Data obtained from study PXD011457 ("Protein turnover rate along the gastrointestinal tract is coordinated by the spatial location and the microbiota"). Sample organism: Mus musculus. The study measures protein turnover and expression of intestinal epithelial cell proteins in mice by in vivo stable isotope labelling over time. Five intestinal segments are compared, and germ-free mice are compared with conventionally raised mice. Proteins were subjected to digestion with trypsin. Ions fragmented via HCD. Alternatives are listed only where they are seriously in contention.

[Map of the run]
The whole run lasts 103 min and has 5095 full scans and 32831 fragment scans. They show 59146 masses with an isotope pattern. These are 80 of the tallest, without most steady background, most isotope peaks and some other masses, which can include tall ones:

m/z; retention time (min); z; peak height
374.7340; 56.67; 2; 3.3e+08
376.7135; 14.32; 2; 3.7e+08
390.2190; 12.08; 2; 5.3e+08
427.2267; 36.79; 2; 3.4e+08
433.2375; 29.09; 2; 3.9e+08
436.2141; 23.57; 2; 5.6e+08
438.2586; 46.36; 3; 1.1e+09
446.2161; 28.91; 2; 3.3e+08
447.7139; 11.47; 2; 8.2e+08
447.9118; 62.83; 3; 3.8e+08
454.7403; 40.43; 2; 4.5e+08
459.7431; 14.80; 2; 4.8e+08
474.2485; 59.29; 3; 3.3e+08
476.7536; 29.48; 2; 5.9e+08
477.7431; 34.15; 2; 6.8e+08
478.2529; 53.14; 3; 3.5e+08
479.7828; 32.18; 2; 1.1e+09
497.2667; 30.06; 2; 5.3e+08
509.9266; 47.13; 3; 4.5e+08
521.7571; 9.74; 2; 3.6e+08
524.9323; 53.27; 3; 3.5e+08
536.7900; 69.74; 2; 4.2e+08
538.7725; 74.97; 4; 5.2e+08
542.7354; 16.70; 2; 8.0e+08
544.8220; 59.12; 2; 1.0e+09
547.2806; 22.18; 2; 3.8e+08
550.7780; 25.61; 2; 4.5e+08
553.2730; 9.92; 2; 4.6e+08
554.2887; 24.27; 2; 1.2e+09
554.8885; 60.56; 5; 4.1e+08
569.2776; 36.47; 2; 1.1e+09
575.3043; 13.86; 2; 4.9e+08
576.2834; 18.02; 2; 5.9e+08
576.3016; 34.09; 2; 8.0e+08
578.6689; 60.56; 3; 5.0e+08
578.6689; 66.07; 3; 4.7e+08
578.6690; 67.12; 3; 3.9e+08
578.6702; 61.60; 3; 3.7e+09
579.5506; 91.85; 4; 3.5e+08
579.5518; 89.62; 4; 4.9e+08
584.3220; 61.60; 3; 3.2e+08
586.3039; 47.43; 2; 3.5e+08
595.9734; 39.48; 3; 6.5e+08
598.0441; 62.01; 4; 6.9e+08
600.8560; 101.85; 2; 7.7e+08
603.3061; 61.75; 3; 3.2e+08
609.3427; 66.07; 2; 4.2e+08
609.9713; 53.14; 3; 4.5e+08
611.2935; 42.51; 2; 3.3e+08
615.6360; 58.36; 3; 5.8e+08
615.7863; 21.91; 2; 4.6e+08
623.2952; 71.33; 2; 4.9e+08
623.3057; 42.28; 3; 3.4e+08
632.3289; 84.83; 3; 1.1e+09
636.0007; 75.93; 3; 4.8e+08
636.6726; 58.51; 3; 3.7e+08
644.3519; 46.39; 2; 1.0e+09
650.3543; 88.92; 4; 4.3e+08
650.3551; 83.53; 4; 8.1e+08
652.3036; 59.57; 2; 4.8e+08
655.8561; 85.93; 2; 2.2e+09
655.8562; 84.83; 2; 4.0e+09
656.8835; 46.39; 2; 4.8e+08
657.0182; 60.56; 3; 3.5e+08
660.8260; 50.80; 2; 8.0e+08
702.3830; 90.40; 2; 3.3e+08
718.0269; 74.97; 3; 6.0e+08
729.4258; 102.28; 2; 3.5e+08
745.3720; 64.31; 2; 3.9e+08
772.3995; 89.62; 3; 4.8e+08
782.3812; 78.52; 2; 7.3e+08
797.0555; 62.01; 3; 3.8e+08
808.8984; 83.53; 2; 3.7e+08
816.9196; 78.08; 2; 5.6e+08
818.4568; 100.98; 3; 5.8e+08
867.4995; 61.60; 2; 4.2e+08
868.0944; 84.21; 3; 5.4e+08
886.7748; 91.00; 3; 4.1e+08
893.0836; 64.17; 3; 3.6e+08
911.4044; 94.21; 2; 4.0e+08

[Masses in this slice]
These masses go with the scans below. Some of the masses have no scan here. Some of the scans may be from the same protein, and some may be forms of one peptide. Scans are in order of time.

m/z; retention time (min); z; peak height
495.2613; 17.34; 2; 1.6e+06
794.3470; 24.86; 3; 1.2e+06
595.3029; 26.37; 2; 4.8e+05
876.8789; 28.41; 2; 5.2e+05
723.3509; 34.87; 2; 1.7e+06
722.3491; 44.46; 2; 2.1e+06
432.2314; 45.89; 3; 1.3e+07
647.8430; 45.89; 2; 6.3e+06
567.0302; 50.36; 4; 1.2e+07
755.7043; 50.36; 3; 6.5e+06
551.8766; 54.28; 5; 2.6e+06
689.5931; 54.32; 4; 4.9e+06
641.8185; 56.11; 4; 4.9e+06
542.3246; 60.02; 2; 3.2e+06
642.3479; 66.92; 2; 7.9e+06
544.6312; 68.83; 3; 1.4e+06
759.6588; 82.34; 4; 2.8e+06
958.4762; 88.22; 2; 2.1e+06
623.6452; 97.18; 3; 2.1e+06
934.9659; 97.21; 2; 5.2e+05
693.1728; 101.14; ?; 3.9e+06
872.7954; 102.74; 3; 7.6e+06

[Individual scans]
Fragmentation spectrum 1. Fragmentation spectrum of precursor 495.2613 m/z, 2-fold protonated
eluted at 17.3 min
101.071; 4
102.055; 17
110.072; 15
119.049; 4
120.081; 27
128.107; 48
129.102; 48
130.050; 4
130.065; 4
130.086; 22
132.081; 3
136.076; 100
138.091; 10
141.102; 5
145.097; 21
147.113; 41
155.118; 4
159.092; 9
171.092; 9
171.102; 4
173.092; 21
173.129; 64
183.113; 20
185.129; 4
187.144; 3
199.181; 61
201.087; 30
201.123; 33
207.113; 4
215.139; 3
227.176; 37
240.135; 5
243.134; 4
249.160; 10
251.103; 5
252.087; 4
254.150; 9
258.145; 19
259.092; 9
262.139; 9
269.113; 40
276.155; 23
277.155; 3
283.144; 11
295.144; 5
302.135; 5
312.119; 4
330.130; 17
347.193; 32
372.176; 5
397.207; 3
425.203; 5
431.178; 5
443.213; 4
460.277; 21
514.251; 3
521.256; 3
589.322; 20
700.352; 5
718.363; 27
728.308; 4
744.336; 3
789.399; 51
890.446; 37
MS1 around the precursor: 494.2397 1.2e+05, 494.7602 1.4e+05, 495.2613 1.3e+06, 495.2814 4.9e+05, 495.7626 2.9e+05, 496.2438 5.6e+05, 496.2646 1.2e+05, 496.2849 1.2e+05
Identified fragments: y1 +K (147.113); y2 +E (276.155); y3 +A (347.193); y4 +L (460.277); y5 +E (589.322); y6 +E (718.363); y7 +A (789.399); y8 +T (890.446); b2 +VT (201.123); y1-H2O (129.102); y1-NH3 (130.086); y2-H2O (258.145); y6-H2O (700.352); b2-H2O (183.113); b3-H2O (254.150); a2 (173.129); int TAE (302.135); int AEE-H2O (312.119); int AEE (330.130); int EEL (372.176); int TAEE (431.178); int AEEL (443.213); imm. E (102.055)
Ranking:
#1 VTAEELAEK [confident, 99%]

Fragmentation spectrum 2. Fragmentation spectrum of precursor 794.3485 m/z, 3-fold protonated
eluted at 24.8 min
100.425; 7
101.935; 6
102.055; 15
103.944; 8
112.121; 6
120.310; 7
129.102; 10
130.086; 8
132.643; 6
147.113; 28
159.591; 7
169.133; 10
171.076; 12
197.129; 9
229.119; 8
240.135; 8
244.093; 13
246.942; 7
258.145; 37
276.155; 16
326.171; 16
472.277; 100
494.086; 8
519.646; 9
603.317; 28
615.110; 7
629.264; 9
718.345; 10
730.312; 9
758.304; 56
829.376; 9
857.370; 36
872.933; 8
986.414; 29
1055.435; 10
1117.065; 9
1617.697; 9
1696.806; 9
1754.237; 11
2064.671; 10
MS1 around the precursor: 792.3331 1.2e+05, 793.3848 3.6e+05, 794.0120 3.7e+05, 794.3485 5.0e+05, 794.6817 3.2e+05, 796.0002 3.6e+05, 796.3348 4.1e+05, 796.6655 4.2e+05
Identified fragments: y1 +K (147.113); y2 +E (276.155); y4 +PV (472.277); y5 +M (603.317); y6 +D (718.345); b5 (629.264); b6 +E (758.304); b7 +V (857.370); b8 +E (986.414); y1-H2O (129.102); y1-NH3 (130.086); y2-H2O (258.145); y7-H2O (829.376); b9-H2O (1055.435); a6 (730.312); int PV-CO (169.133); int PV (197.129); int EV (229.119); int NE (244.093); int PVE (326.171); imm. E (102.055)
Ranking:
#1 DRNENEVESTSSANEDMPVEK at M+1 [probable, 90%]

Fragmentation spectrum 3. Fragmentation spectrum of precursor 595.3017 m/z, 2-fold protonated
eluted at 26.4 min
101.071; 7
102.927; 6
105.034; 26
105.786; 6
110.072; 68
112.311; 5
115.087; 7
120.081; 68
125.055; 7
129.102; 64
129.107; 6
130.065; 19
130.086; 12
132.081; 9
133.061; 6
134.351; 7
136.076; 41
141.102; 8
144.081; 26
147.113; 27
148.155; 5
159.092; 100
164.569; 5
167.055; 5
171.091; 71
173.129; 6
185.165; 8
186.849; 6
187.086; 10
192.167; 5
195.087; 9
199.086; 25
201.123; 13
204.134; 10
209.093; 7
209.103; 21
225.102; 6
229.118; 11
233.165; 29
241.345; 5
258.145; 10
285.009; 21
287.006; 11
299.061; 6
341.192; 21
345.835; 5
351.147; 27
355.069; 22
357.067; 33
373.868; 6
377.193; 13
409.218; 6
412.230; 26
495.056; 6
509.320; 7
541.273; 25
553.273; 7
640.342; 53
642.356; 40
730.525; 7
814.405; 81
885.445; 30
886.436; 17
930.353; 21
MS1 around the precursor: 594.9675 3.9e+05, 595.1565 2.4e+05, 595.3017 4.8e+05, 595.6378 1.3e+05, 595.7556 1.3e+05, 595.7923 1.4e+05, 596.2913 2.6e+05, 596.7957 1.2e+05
Identified fragments: no ion series assigned
Ranking: no reliable match

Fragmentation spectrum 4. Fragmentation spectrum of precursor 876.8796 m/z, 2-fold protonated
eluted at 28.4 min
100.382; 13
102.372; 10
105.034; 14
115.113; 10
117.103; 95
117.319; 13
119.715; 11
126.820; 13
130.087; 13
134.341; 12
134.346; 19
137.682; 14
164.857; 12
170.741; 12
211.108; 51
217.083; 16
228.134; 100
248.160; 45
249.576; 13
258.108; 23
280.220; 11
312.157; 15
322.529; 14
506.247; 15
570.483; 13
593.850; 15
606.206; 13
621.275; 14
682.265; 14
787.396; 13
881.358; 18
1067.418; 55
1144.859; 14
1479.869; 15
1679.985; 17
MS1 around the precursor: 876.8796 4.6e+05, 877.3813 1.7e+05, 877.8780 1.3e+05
Identified fragments: y2 +TK (248.160); y4 +EE (506.247); y5 +D (621.275); y7 +EM (881.358); y9 +GE (1067.418); b2 +VQ (228.134); y1-NH3 (130.087); b2-NH3 (211.108); int ES (217.083); int QE (258.108)
Ranking:
#1 VQESLEGEEMDEETK [probable, 90%]

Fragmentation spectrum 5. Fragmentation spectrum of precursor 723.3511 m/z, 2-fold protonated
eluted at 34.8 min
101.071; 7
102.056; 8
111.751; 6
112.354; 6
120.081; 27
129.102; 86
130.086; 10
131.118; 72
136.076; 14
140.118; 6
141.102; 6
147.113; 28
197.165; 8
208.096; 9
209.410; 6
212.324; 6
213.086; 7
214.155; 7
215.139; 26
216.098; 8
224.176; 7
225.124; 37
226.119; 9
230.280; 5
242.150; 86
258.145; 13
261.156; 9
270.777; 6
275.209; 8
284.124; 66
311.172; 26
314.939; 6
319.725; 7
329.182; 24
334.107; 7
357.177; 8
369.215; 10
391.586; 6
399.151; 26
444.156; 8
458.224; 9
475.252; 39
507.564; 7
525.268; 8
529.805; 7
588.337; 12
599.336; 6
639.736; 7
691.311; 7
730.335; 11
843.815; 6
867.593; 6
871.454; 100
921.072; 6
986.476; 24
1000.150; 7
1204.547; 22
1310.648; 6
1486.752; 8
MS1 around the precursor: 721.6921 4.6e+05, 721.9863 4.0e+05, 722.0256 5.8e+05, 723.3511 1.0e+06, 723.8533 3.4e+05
Identified fragments: y1 +K (147.113); y4 +QAE (475.252); y5 +I (588.337); y8 +PAD (871.454); y9 +D (986.476); y11 +SM (1204.547); b2 +IQ (242.150); b3 +S (329.182); y1-H2O (129.102); y1-NH3 (130.086); y2-H2O (258.145); y4-NH3 (458.224); b2-NH3 (225.124); b3-H2O (311.172); a2 (214.155); int DP (213.086); int QS (216.098); int DPA (284.124); int SMD (334.107); int DIQ (357.177); int DPAD (399.151); int PADIQ (525.268); imm. Q (101.071); imm. E (102.056)
Ranking:
#1 IQSMDPADIQAEK [confident, 99%]

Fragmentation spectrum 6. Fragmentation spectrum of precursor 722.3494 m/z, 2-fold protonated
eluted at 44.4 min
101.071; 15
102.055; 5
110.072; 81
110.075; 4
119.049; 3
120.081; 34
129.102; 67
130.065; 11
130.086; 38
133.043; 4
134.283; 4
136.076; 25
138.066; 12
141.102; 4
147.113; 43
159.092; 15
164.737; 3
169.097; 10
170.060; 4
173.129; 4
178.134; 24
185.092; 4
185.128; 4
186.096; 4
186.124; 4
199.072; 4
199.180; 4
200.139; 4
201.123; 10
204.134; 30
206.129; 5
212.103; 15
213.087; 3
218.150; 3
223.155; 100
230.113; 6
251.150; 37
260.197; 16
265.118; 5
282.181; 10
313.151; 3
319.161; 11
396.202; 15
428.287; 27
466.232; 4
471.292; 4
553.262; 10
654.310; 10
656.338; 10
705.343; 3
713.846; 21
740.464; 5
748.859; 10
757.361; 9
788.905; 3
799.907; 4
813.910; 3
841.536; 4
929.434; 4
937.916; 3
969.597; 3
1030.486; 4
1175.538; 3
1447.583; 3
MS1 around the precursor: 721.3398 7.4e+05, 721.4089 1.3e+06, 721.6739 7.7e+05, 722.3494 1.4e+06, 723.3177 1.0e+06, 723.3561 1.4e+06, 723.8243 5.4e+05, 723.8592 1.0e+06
Identified fragments: y1 +K (147.113); y2 +G (204.134); y3 +D (319.161); y4 +F (466.232); y5 +S (553.262); y6 +T (654.310); y8 +FQ (929.434); y9 +T (1030.486); b2 +HI (251.150); y1-H2O (129.102); y1-NH3 (130.086); y2-H2O (186.124); y10-H2O (1175.538); b3-H2O (396.202); a2 (223.155); int QT-H2O (212.103); int QT (230.113); int YT (265.118); imm. Q (101.071); imm. H (110.072); imm. F (120.081); imm. Y (136.076)
Ranking:
#1 HIYTFQTSFDGK [confident, 99%]

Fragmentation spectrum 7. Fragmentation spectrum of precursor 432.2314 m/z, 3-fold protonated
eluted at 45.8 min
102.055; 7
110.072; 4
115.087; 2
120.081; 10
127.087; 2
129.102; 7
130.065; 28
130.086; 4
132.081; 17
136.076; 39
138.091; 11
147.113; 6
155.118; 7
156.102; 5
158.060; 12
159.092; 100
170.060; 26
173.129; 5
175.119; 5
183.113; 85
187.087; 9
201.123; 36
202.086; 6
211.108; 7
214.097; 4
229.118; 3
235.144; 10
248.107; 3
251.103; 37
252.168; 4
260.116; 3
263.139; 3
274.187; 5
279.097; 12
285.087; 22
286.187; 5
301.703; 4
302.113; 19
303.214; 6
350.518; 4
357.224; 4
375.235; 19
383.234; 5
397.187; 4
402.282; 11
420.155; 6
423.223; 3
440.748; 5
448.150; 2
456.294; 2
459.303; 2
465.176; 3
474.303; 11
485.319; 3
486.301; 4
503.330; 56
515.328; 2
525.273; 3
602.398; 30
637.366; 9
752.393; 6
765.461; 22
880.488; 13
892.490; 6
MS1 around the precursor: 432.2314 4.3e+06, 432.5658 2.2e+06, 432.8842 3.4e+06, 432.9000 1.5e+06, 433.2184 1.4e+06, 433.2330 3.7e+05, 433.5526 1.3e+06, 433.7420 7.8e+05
Identified fragments: y1 +K (147.113); y2 +R (303.214); y3 +V (402.282); y4 +T (503.330); y4²⁺ (252.168); y5 +V (602.398); y5²⁺ (301.703); y6 +Y (765.461); y6²⁺ (383.234); y7 +D (880.488); y7²⁺ (440.748); b2 +EV (229.118); y1-H2O (129.102); y1-NH3 (130.086); y2-NH3 (286.187); y4-H2O (485.319); y4-NH3 (486.301); y8-NH3²⁺ (525.273); b2-H2O (211.108); b3-H2O (397.187); a1 (102.055); a2 (201.123); int YV-CO (235.144); int DY-CO (251.103); int YV (263.139); int DY (279.097); int WD (302.113); int TVR (357.224); int VTVR (456.294); int WDY (465.176); imm. Y (136.076); imm. W (159.092)
Ranking:
#1 EVWDYVTVRK [confident, 99%]

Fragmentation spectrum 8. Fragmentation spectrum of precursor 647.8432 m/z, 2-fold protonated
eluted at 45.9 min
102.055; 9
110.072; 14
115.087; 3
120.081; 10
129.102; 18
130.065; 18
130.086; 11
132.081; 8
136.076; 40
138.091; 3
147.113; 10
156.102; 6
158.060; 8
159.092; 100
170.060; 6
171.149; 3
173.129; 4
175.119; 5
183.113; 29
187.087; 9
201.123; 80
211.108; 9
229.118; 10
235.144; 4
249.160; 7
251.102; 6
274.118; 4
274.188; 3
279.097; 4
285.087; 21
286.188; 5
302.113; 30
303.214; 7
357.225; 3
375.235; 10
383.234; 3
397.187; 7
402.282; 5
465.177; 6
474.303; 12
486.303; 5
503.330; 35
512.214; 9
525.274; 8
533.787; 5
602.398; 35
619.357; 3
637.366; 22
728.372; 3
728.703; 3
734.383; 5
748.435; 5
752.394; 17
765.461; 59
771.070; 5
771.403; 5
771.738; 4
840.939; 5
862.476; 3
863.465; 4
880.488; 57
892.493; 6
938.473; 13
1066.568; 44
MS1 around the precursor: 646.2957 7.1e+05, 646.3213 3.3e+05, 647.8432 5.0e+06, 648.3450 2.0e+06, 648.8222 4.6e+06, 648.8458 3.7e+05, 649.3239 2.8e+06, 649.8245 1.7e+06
Same neutral mass as scan 7, at another charge and at about the same time. Recurring here: scan 7's y1, y2, y3, y4, y5, y6, y6²⁺ and y7.
Identified fragments: y1 +K (147.113); y2 +R (303.214); y3 +V (402.282); y4 +T (503.330); y5 +V (602.398); y6 +Y (765.461); y6²⁺ (383.234); y7 +D (880.488); y8 +W (1066.568); y8²⁺ (533.787); b2 +EV (229.118); y1-H2O (129.102); y1-NH3 (130.086); y2-NH3 (286.188); y4-NH3 (486.303); y6-NH3 (748.435); y7-H2O (862.476); y7-NH3 (863.465); y8-NH3²⁺ (525.274); b2-H2O (211.108); b3-H2O (397.187); b4-H2O (512.214); a1 (102.055); a2 (201.123); int DY-CO (251.102); int WD-CO (274.118); int DY (279.097); int WD (302.113); int TVR (357.225); int WDY (465.177); imm. Y (136.076); imm. W (159.092)
Ranking:
#1 EVWDYVTVRK [confident, 99%]

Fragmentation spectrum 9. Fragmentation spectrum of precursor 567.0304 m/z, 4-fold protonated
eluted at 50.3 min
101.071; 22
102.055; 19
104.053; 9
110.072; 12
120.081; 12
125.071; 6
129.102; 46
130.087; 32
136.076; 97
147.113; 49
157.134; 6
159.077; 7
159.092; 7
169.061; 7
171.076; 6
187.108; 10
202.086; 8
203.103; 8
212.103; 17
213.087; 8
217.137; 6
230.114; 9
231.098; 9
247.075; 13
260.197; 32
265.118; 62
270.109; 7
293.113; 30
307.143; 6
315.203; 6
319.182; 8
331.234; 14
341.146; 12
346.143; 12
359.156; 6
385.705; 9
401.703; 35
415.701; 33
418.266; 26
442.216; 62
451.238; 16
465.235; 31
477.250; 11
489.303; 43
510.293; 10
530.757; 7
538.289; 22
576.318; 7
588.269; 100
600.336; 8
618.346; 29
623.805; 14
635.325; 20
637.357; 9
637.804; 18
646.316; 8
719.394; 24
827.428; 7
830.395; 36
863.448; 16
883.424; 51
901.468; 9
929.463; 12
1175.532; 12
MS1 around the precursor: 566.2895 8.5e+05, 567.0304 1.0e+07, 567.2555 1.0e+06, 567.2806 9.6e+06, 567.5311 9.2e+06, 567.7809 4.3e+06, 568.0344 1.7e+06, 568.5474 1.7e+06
Identified fragments: y1 +K (147.113); y2 +I (260.197); y3 +A (331.234); y4 +S (418.266); y5 +A (489.303); y6 +E (618.346); y7 +T (719.394); y9 +GS (863.448); b2 +YE (293.113); b6 (830.395); b6²⁺ (415.701); b7 +V (929.463); b7²⁺ (465.235); b8²⁺ +M (530.757); b9 +D (1175.532); b9²⁺ (588.269); b10²⁺ +V (637.804); y1-H2O (129.102); y1-NH3 (130.087); y6-H2O (600.336); a2 (265.118); a7 (901.468); int AS (159.077); int TE-CO (203.103); int ASA-H2O (212.103); int TE-H2O (213.087); int ASA (230.114); int TE (231.098); int MD (247.075); int VMD (346.143); int EASA (359.156); int PRFH (538.289); int PRFHV (637.357); imm. Q (101.071); imm. E (102.055); imm. M (104.053); imm. H (110.072); imm. F (120.081); imm. Y (136.076)
Ranking:
#1 YEPRFHVMDVQGSTEASAIK [confident, 99%]

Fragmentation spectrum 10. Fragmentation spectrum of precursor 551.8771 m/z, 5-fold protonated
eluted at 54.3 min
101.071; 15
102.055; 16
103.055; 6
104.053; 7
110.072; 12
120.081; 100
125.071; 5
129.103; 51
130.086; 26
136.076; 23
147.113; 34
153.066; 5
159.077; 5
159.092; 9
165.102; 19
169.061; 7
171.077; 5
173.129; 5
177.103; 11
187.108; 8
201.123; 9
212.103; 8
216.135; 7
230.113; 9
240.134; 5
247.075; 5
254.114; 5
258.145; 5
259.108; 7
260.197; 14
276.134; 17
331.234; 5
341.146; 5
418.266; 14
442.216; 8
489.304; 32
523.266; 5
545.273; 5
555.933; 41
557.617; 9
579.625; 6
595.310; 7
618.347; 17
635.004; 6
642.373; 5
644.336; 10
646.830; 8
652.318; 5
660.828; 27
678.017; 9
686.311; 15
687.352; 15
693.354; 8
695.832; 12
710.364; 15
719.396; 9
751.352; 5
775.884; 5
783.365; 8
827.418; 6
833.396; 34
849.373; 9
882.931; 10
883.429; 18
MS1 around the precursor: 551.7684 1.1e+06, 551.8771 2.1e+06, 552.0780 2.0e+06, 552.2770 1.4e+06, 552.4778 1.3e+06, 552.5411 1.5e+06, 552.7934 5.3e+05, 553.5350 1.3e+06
Relative to scan 9, the neutral mass is about 490.26 Da heavier. Recurring here: scan 9's y1, y2, y3, y4, y5, y6 and y7. Moved by the same mass, divided by the ion's charge: scan 9's b2 to 783.365 (b6 here), b6²⁺ to 660.828 (b10²⁺ here), b7²⁺ to 710.364 (b11²⁺ here), b8²⁺ to 775.884 (b12²⁺ here), b9²⁺ to 833.396 (b13²⁺ here).
Identified fragments: y1 +K (147.113); y2 +I (260.197); y3 +A (331.234); y4 +S (418.266); y5 +A (489.304); y6 +E (618.347); y7 +T (719.396); y22³⁺ (827.418); b2 +FQ (276.134); b6 (783.365); b10²⁺ (660.828); b11²⁺ +V (710.364); b12²⁺ +M (775.884); b13²⁺ +D (833.396); b13³⁺ (555.933); b14²⁺ +V (882.931); y1-H2O (129.103); y1-NH3 (130.086); y4-NH3²⁺ (201.123); b2-NH3 (259.108); b10-NH3²⁺ (652.318); int AS (159.077); int ASA-H2O (212.103); int SK (216.135); int ASA (230.113); int MD (247.075); imm. Q (101.071); imm. E (102.055); imm. M (104.053); imm. H (110.072); imm. F (120.081); imm. Y (136.076); b14²⁺ M+1 (883.429)
Ranking:
#1 FQSKYEPRFHVMDVQGSTEASAIK [confident, 99%]

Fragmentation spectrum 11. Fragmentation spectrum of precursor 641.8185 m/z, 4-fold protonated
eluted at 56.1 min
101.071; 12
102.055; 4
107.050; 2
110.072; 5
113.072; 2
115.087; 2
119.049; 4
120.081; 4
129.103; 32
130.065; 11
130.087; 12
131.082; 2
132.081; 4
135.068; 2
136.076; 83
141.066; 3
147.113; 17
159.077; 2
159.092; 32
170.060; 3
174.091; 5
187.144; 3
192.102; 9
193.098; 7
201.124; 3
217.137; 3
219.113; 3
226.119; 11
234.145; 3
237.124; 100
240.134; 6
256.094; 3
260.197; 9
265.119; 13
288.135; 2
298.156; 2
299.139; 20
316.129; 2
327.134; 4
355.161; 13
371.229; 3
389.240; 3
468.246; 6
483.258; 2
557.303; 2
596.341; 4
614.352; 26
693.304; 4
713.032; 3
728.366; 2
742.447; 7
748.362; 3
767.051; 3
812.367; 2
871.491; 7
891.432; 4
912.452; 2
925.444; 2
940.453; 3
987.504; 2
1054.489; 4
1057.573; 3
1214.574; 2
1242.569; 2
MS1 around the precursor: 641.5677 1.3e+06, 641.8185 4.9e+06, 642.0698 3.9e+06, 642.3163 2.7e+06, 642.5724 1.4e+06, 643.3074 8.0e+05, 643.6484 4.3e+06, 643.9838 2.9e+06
Identified fragments: y1 +K (147.113); y2 +L (260.197); y3 +E (389.240); y5 +PQ (614.352); y6 +K (742.447); y7 +E (871.491); y8 +W (1057.573); y18³⁺ (767.051); b2 +TY (265.119); y1-H2O (129.103); y1-NH3 (130.087); y3-H2O (371.229); y5-H2O (596.341); a2 (237.124); int PQ (226.119); int TW (288.135); int YY-CO (299.139); int WE (316.129); int YY (327.134); int PQE (355.161); int PQEL (468.246); int EKPQ (483.258); imm. Q (101.071); imm. E (102.055); imm. Y (136.076); imm. W (159.092)
Ranking:
#1 TYYYNNRTLESTWEKPQELK at M+1 [probable, 85%]

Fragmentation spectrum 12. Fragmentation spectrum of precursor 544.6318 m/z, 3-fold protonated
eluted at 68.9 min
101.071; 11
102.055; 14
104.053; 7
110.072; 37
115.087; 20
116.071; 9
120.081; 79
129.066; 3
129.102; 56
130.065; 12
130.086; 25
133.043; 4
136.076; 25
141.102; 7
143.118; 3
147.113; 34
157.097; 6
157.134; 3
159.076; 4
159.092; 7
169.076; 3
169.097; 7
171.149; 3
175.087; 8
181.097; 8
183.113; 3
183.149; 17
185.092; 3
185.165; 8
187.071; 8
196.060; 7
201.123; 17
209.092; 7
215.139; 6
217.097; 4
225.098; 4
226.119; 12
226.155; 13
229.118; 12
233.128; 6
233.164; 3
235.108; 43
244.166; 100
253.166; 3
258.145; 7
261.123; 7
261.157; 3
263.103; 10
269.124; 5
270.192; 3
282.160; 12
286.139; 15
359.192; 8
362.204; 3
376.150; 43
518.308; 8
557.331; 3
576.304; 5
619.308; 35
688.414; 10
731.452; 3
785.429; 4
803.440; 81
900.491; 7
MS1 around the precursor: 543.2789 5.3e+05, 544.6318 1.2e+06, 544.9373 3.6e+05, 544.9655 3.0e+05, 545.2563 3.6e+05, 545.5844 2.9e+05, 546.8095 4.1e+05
Identified fragments: y1 +K (147.113); y2 +P (244.166); y3 +D (359.192); y5 +PY (619.308); b2 +LR (270.192); b4 +TF (518.308); b6 +LG (688.414); b7 +D (803.440); b8 +P (900.491); y1-H2O (129.102); y1-NH3 (130.086); y2-H2O (226.155); b2-NH3 (253.166); b7-H2O (785.429); int PY-CO (233.128); int FL-CO (233.164); int PY (261.123); int FL (261.157); int LGD (286.139); int TFL (362.204); int PYD (376.150); imm. F (120.081); imm. Y (136.076)
Ranking:
#1 LRTFLGDPIPYDPK [confident, 99%]

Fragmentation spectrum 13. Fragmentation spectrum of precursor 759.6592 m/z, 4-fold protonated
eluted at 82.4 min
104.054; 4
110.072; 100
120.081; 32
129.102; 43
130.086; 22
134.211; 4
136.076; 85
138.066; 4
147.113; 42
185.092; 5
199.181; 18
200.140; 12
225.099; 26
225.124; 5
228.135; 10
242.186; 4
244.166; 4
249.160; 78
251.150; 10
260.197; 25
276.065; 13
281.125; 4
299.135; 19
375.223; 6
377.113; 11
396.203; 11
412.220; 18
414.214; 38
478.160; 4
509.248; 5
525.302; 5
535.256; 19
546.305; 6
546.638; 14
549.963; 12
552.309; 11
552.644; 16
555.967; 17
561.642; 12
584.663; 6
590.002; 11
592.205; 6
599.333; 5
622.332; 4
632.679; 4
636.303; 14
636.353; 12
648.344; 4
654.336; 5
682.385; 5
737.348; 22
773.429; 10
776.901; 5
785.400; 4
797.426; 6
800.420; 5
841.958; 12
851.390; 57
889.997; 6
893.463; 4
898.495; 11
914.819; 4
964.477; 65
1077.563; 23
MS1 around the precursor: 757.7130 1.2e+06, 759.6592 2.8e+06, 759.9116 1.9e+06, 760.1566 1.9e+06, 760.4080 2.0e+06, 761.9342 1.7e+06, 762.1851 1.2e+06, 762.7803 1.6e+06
Identified fragments: y1 +K (147.113); y2 +L (260.197); y3 +D (375.223); y4 +C[Carbamidomethyl] (535.256); y5 +T (636.303); y6 +T (737.348); y7 +N (851.390); y8 +L (964.477); y9 +L (1077.563); b3 +YIH (414.214); b7 (785.400); y1-H2O (129.102); y1-NH3 (130.086); y2-H2O (242.186); y14-NH3²⁺ (800.420); b3-H2O (396.203); a2 (249.160); int PS (185.092); int NL-CO (200.140); int HS (225.099); int NL (228.135); int IH (251.150); int C[Carbamidomethyl]D (276.065); int PSN-H2O (281.125); int PSN (299.135); int TC[Carbamidomethyl]D (377.113); int PSNL (412.220); int TTC[Carbamidomethyl]D (478.160); int PSNLL (525.302); imm. H (110.072); imm. Y (136.076)
Ranking:
#1 YIHSANVLHRDLKPSNLLLNTTC[Carbamidomethyl]DLK [possible, 45%]
#2 YIHSANVLHRDLKPSNLLINTTC[Carbamidomethyl]DLK [possible, 45%]
Leucine and isoleucine cannot be told apart here.

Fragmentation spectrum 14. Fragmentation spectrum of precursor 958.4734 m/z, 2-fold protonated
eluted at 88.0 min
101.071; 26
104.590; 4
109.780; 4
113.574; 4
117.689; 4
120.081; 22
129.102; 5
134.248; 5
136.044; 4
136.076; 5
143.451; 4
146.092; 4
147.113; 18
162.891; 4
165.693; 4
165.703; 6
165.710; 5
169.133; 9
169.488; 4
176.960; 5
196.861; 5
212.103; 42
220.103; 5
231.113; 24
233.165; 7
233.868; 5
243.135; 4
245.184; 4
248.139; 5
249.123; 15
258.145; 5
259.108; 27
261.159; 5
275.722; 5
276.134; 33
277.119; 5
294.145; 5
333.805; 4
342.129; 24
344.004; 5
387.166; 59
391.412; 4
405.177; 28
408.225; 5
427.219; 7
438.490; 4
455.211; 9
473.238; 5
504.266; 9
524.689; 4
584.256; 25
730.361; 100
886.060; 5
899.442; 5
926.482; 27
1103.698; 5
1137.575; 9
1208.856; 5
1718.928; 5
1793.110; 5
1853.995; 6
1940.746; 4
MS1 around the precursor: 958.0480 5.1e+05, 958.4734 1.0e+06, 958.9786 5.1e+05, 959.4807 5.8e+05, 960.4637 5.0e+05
Identified fragments: y1 +K (147.113); y4 +DLE (504.266); y6 +PE (730.361); y8 +PV (926.482); y10 +PN (1137.575); b2 +EF (277.119); b3 +Q (405.177); y1-H2O (129.102); y2-H2O (258.145); b2-H2O (259.108); b3-H2O (387.166); a2 (249.123); int NP (212.103); int FL-CO (233.165); int LE (243.135); int FQ-CO (248.139); int FL (261.159); int FQ (276.134); int PED (342.129); int PNPV (408.225); int PEDL (455.211); int PEDLE (584.256); imm. Q (101.071); imm. F (120.081)
Ranking:
#1 EFQFLNPNPVPEDLEK [probable, 90%]

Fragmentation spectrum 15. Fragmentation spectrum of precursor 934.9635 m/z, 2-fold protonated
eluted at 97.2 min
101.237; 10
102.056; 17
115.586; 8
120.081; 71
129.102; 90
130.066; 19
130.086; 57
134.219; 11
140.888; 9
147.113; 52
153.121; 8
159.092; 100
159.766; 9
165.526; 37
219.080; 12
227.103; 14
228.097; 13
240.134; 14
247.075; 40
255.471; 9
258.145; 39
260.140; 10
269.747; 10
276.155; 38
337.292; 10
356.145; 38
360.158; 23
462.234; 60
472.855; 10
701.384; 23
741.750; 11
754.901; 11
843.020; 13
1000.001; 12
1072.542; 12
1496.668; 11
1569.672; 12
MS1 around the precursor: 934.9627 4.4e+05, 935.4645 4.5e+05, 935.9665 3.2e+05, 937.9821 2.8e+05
Identified fragments: y1 +K (147.113); y2 +E (276.155); y3 +W (462.234); b2 +DM (247.075); b3 +L (360.158); b10 (1072.542); y1-H2O (129.102); y1-NH3 (130.086); y2-H2O (258.145); a2 (219.080); imm. E (102.056); imm. F (120.081); imm. W (159.092)
Ranking:
#1 DMLLERGVSAFSTWEK [probable, 90%]

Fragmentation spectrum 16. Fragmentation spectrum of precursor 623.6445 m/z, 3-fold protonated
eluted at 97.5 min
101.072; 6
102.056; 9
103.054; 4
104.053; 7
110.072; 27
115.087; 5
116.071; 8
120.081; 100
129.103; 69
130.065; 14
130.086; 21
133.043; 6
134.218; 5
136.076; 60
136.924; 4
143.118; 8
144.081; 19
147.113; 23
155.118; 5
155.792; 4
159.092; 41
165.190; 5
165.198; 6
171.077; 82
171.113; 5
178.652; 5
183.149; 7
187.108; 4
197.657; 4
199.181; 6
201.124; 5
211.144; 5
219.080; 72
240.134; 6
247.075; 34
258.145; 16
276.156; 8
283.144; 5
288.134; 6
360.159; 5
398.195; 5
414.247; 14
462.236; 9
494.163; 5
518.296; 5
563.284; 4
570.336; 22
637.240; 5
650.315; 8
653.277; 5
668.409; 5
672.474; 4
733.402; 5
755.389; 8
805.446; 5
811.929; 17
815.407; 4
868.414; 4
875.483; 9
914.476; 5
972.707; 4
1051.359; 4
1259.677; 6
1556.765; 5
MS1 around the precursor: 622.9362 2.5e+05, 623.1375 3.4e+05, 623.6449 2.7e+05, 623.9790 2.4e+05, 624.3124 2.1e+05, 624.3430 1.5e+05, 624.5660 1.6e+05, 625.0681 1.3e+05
Same neutral mass as scan 15, in a different charge state and at about the same time. Recurring here: that scan's b2, b3, y1, y2 and y3.
Identified fragments: y1 +K (147.113); y2 +E (276.156); y3 +W (462.236); y4 +T (563.284); y5 +S (650.315); y7 +AF (868.414); y13²⁺ (755.389); y14²⁺ +L (811.929); b2 +DM (247.075); b3 +L (360.159); b7 (815.407); b8 +V (914.476); y1-H2O (129.103); y1-NH3 (130.086); y2-H2O (258.145); a2 (219.080); int VS (187.108); int TW (288.134); imm. E (102.056); imm. M (104.053); imm. F (120.081); imm. W (159.092)
Ranking:
#1 DMLLERGVSAFSTWEK [confident, 99%]

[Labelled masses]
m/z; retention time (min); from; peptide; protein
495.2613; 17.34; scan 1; VTAEELAEK; Tmem68
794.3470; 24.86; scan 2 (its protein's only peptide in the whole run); DRNENEVESTSSANEDMPVEK at M+1; Rxra (rests on one peptide)
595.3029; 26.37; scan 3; unknown; -
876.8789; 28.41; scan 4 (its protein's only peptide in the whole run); VQESLEGEEMDEETK; Zfyve1 (rests on one peptide)
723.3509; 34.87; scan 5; IQSMDPADIQAEK; Trim31
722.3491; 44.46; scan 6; HIYTFQTSFDGK; Trim31
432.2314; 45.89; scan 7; EVWDYVTVRK; Scpep1
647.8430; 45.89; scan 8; EVWDYVTVRK; Scpep1
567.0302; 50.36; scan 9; YEPRFHVMDVQGSTEASAIK; Pdia4
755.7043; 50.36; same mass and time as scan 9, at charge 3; YEPRFHVMDVQGSTEASAIK; Pdia4
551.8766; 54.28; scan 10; FQSKYEPRFHVMDVQGSTEASAIK; Pdia4
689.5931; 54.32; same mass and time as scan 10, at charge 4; FQSKYEPRFHVMDVQGSTEASAIK; Pdia4
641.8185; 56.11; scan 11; TYYYNNRTLESTWEKPQELK at M+1; Tcerg1
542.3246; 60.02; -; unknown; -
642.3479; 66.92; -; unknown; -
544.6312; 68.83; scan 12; LRTFLGDPIPYDPK; Tmem68
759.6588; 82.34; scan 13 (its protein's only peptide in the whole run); YIHSANVLHRDLKPSNLLLNTTC[Carbamidomethyl]DLK (I or L uncertain); Mapk1 (or a close relative) (rests on one peptide)
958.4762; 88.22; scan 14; EFQFLNPNPVPEDLEK; Trim31
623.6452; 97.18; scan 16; DMLLERGVSAFSTWEK; Tcerg1 (or a close relative)
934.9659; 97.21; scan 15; DMLLERGVSAFSTWEK; Tcerg1 (or a close relative)
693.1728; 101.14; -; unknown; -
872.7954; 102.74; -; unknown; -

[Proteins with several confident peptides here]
- Scans 1 and 12: 2 peptides of DGAT1/2-independent enzyme synthesizing storage lipids (Tmem68, Q9D850). These scans cover residues 273-295 of its 329 residues.
- Scans 5, 6 and 14: 3 peptides of E3 ubiquitin-protein ligase TRIM31 (Trim31, Q8R0K2). These scans cover residues 77-89, 258-273 and 478-489 of its 507 residues.
- Scans 9 and 10: 2 peptides of Protein disulfide-isomerase A4 (Pdia4, P08003). These scans cover residues 356-379 of its 638 residues.
- Scans 11, 15 and 16: 2 peptides of Transcription elongation regulator 1 (Tcerg1, Q8CGF7). These scans cover residues 447-466 and 670-685 of its 1100 residues. 1 of the peptides could also come from a close relative.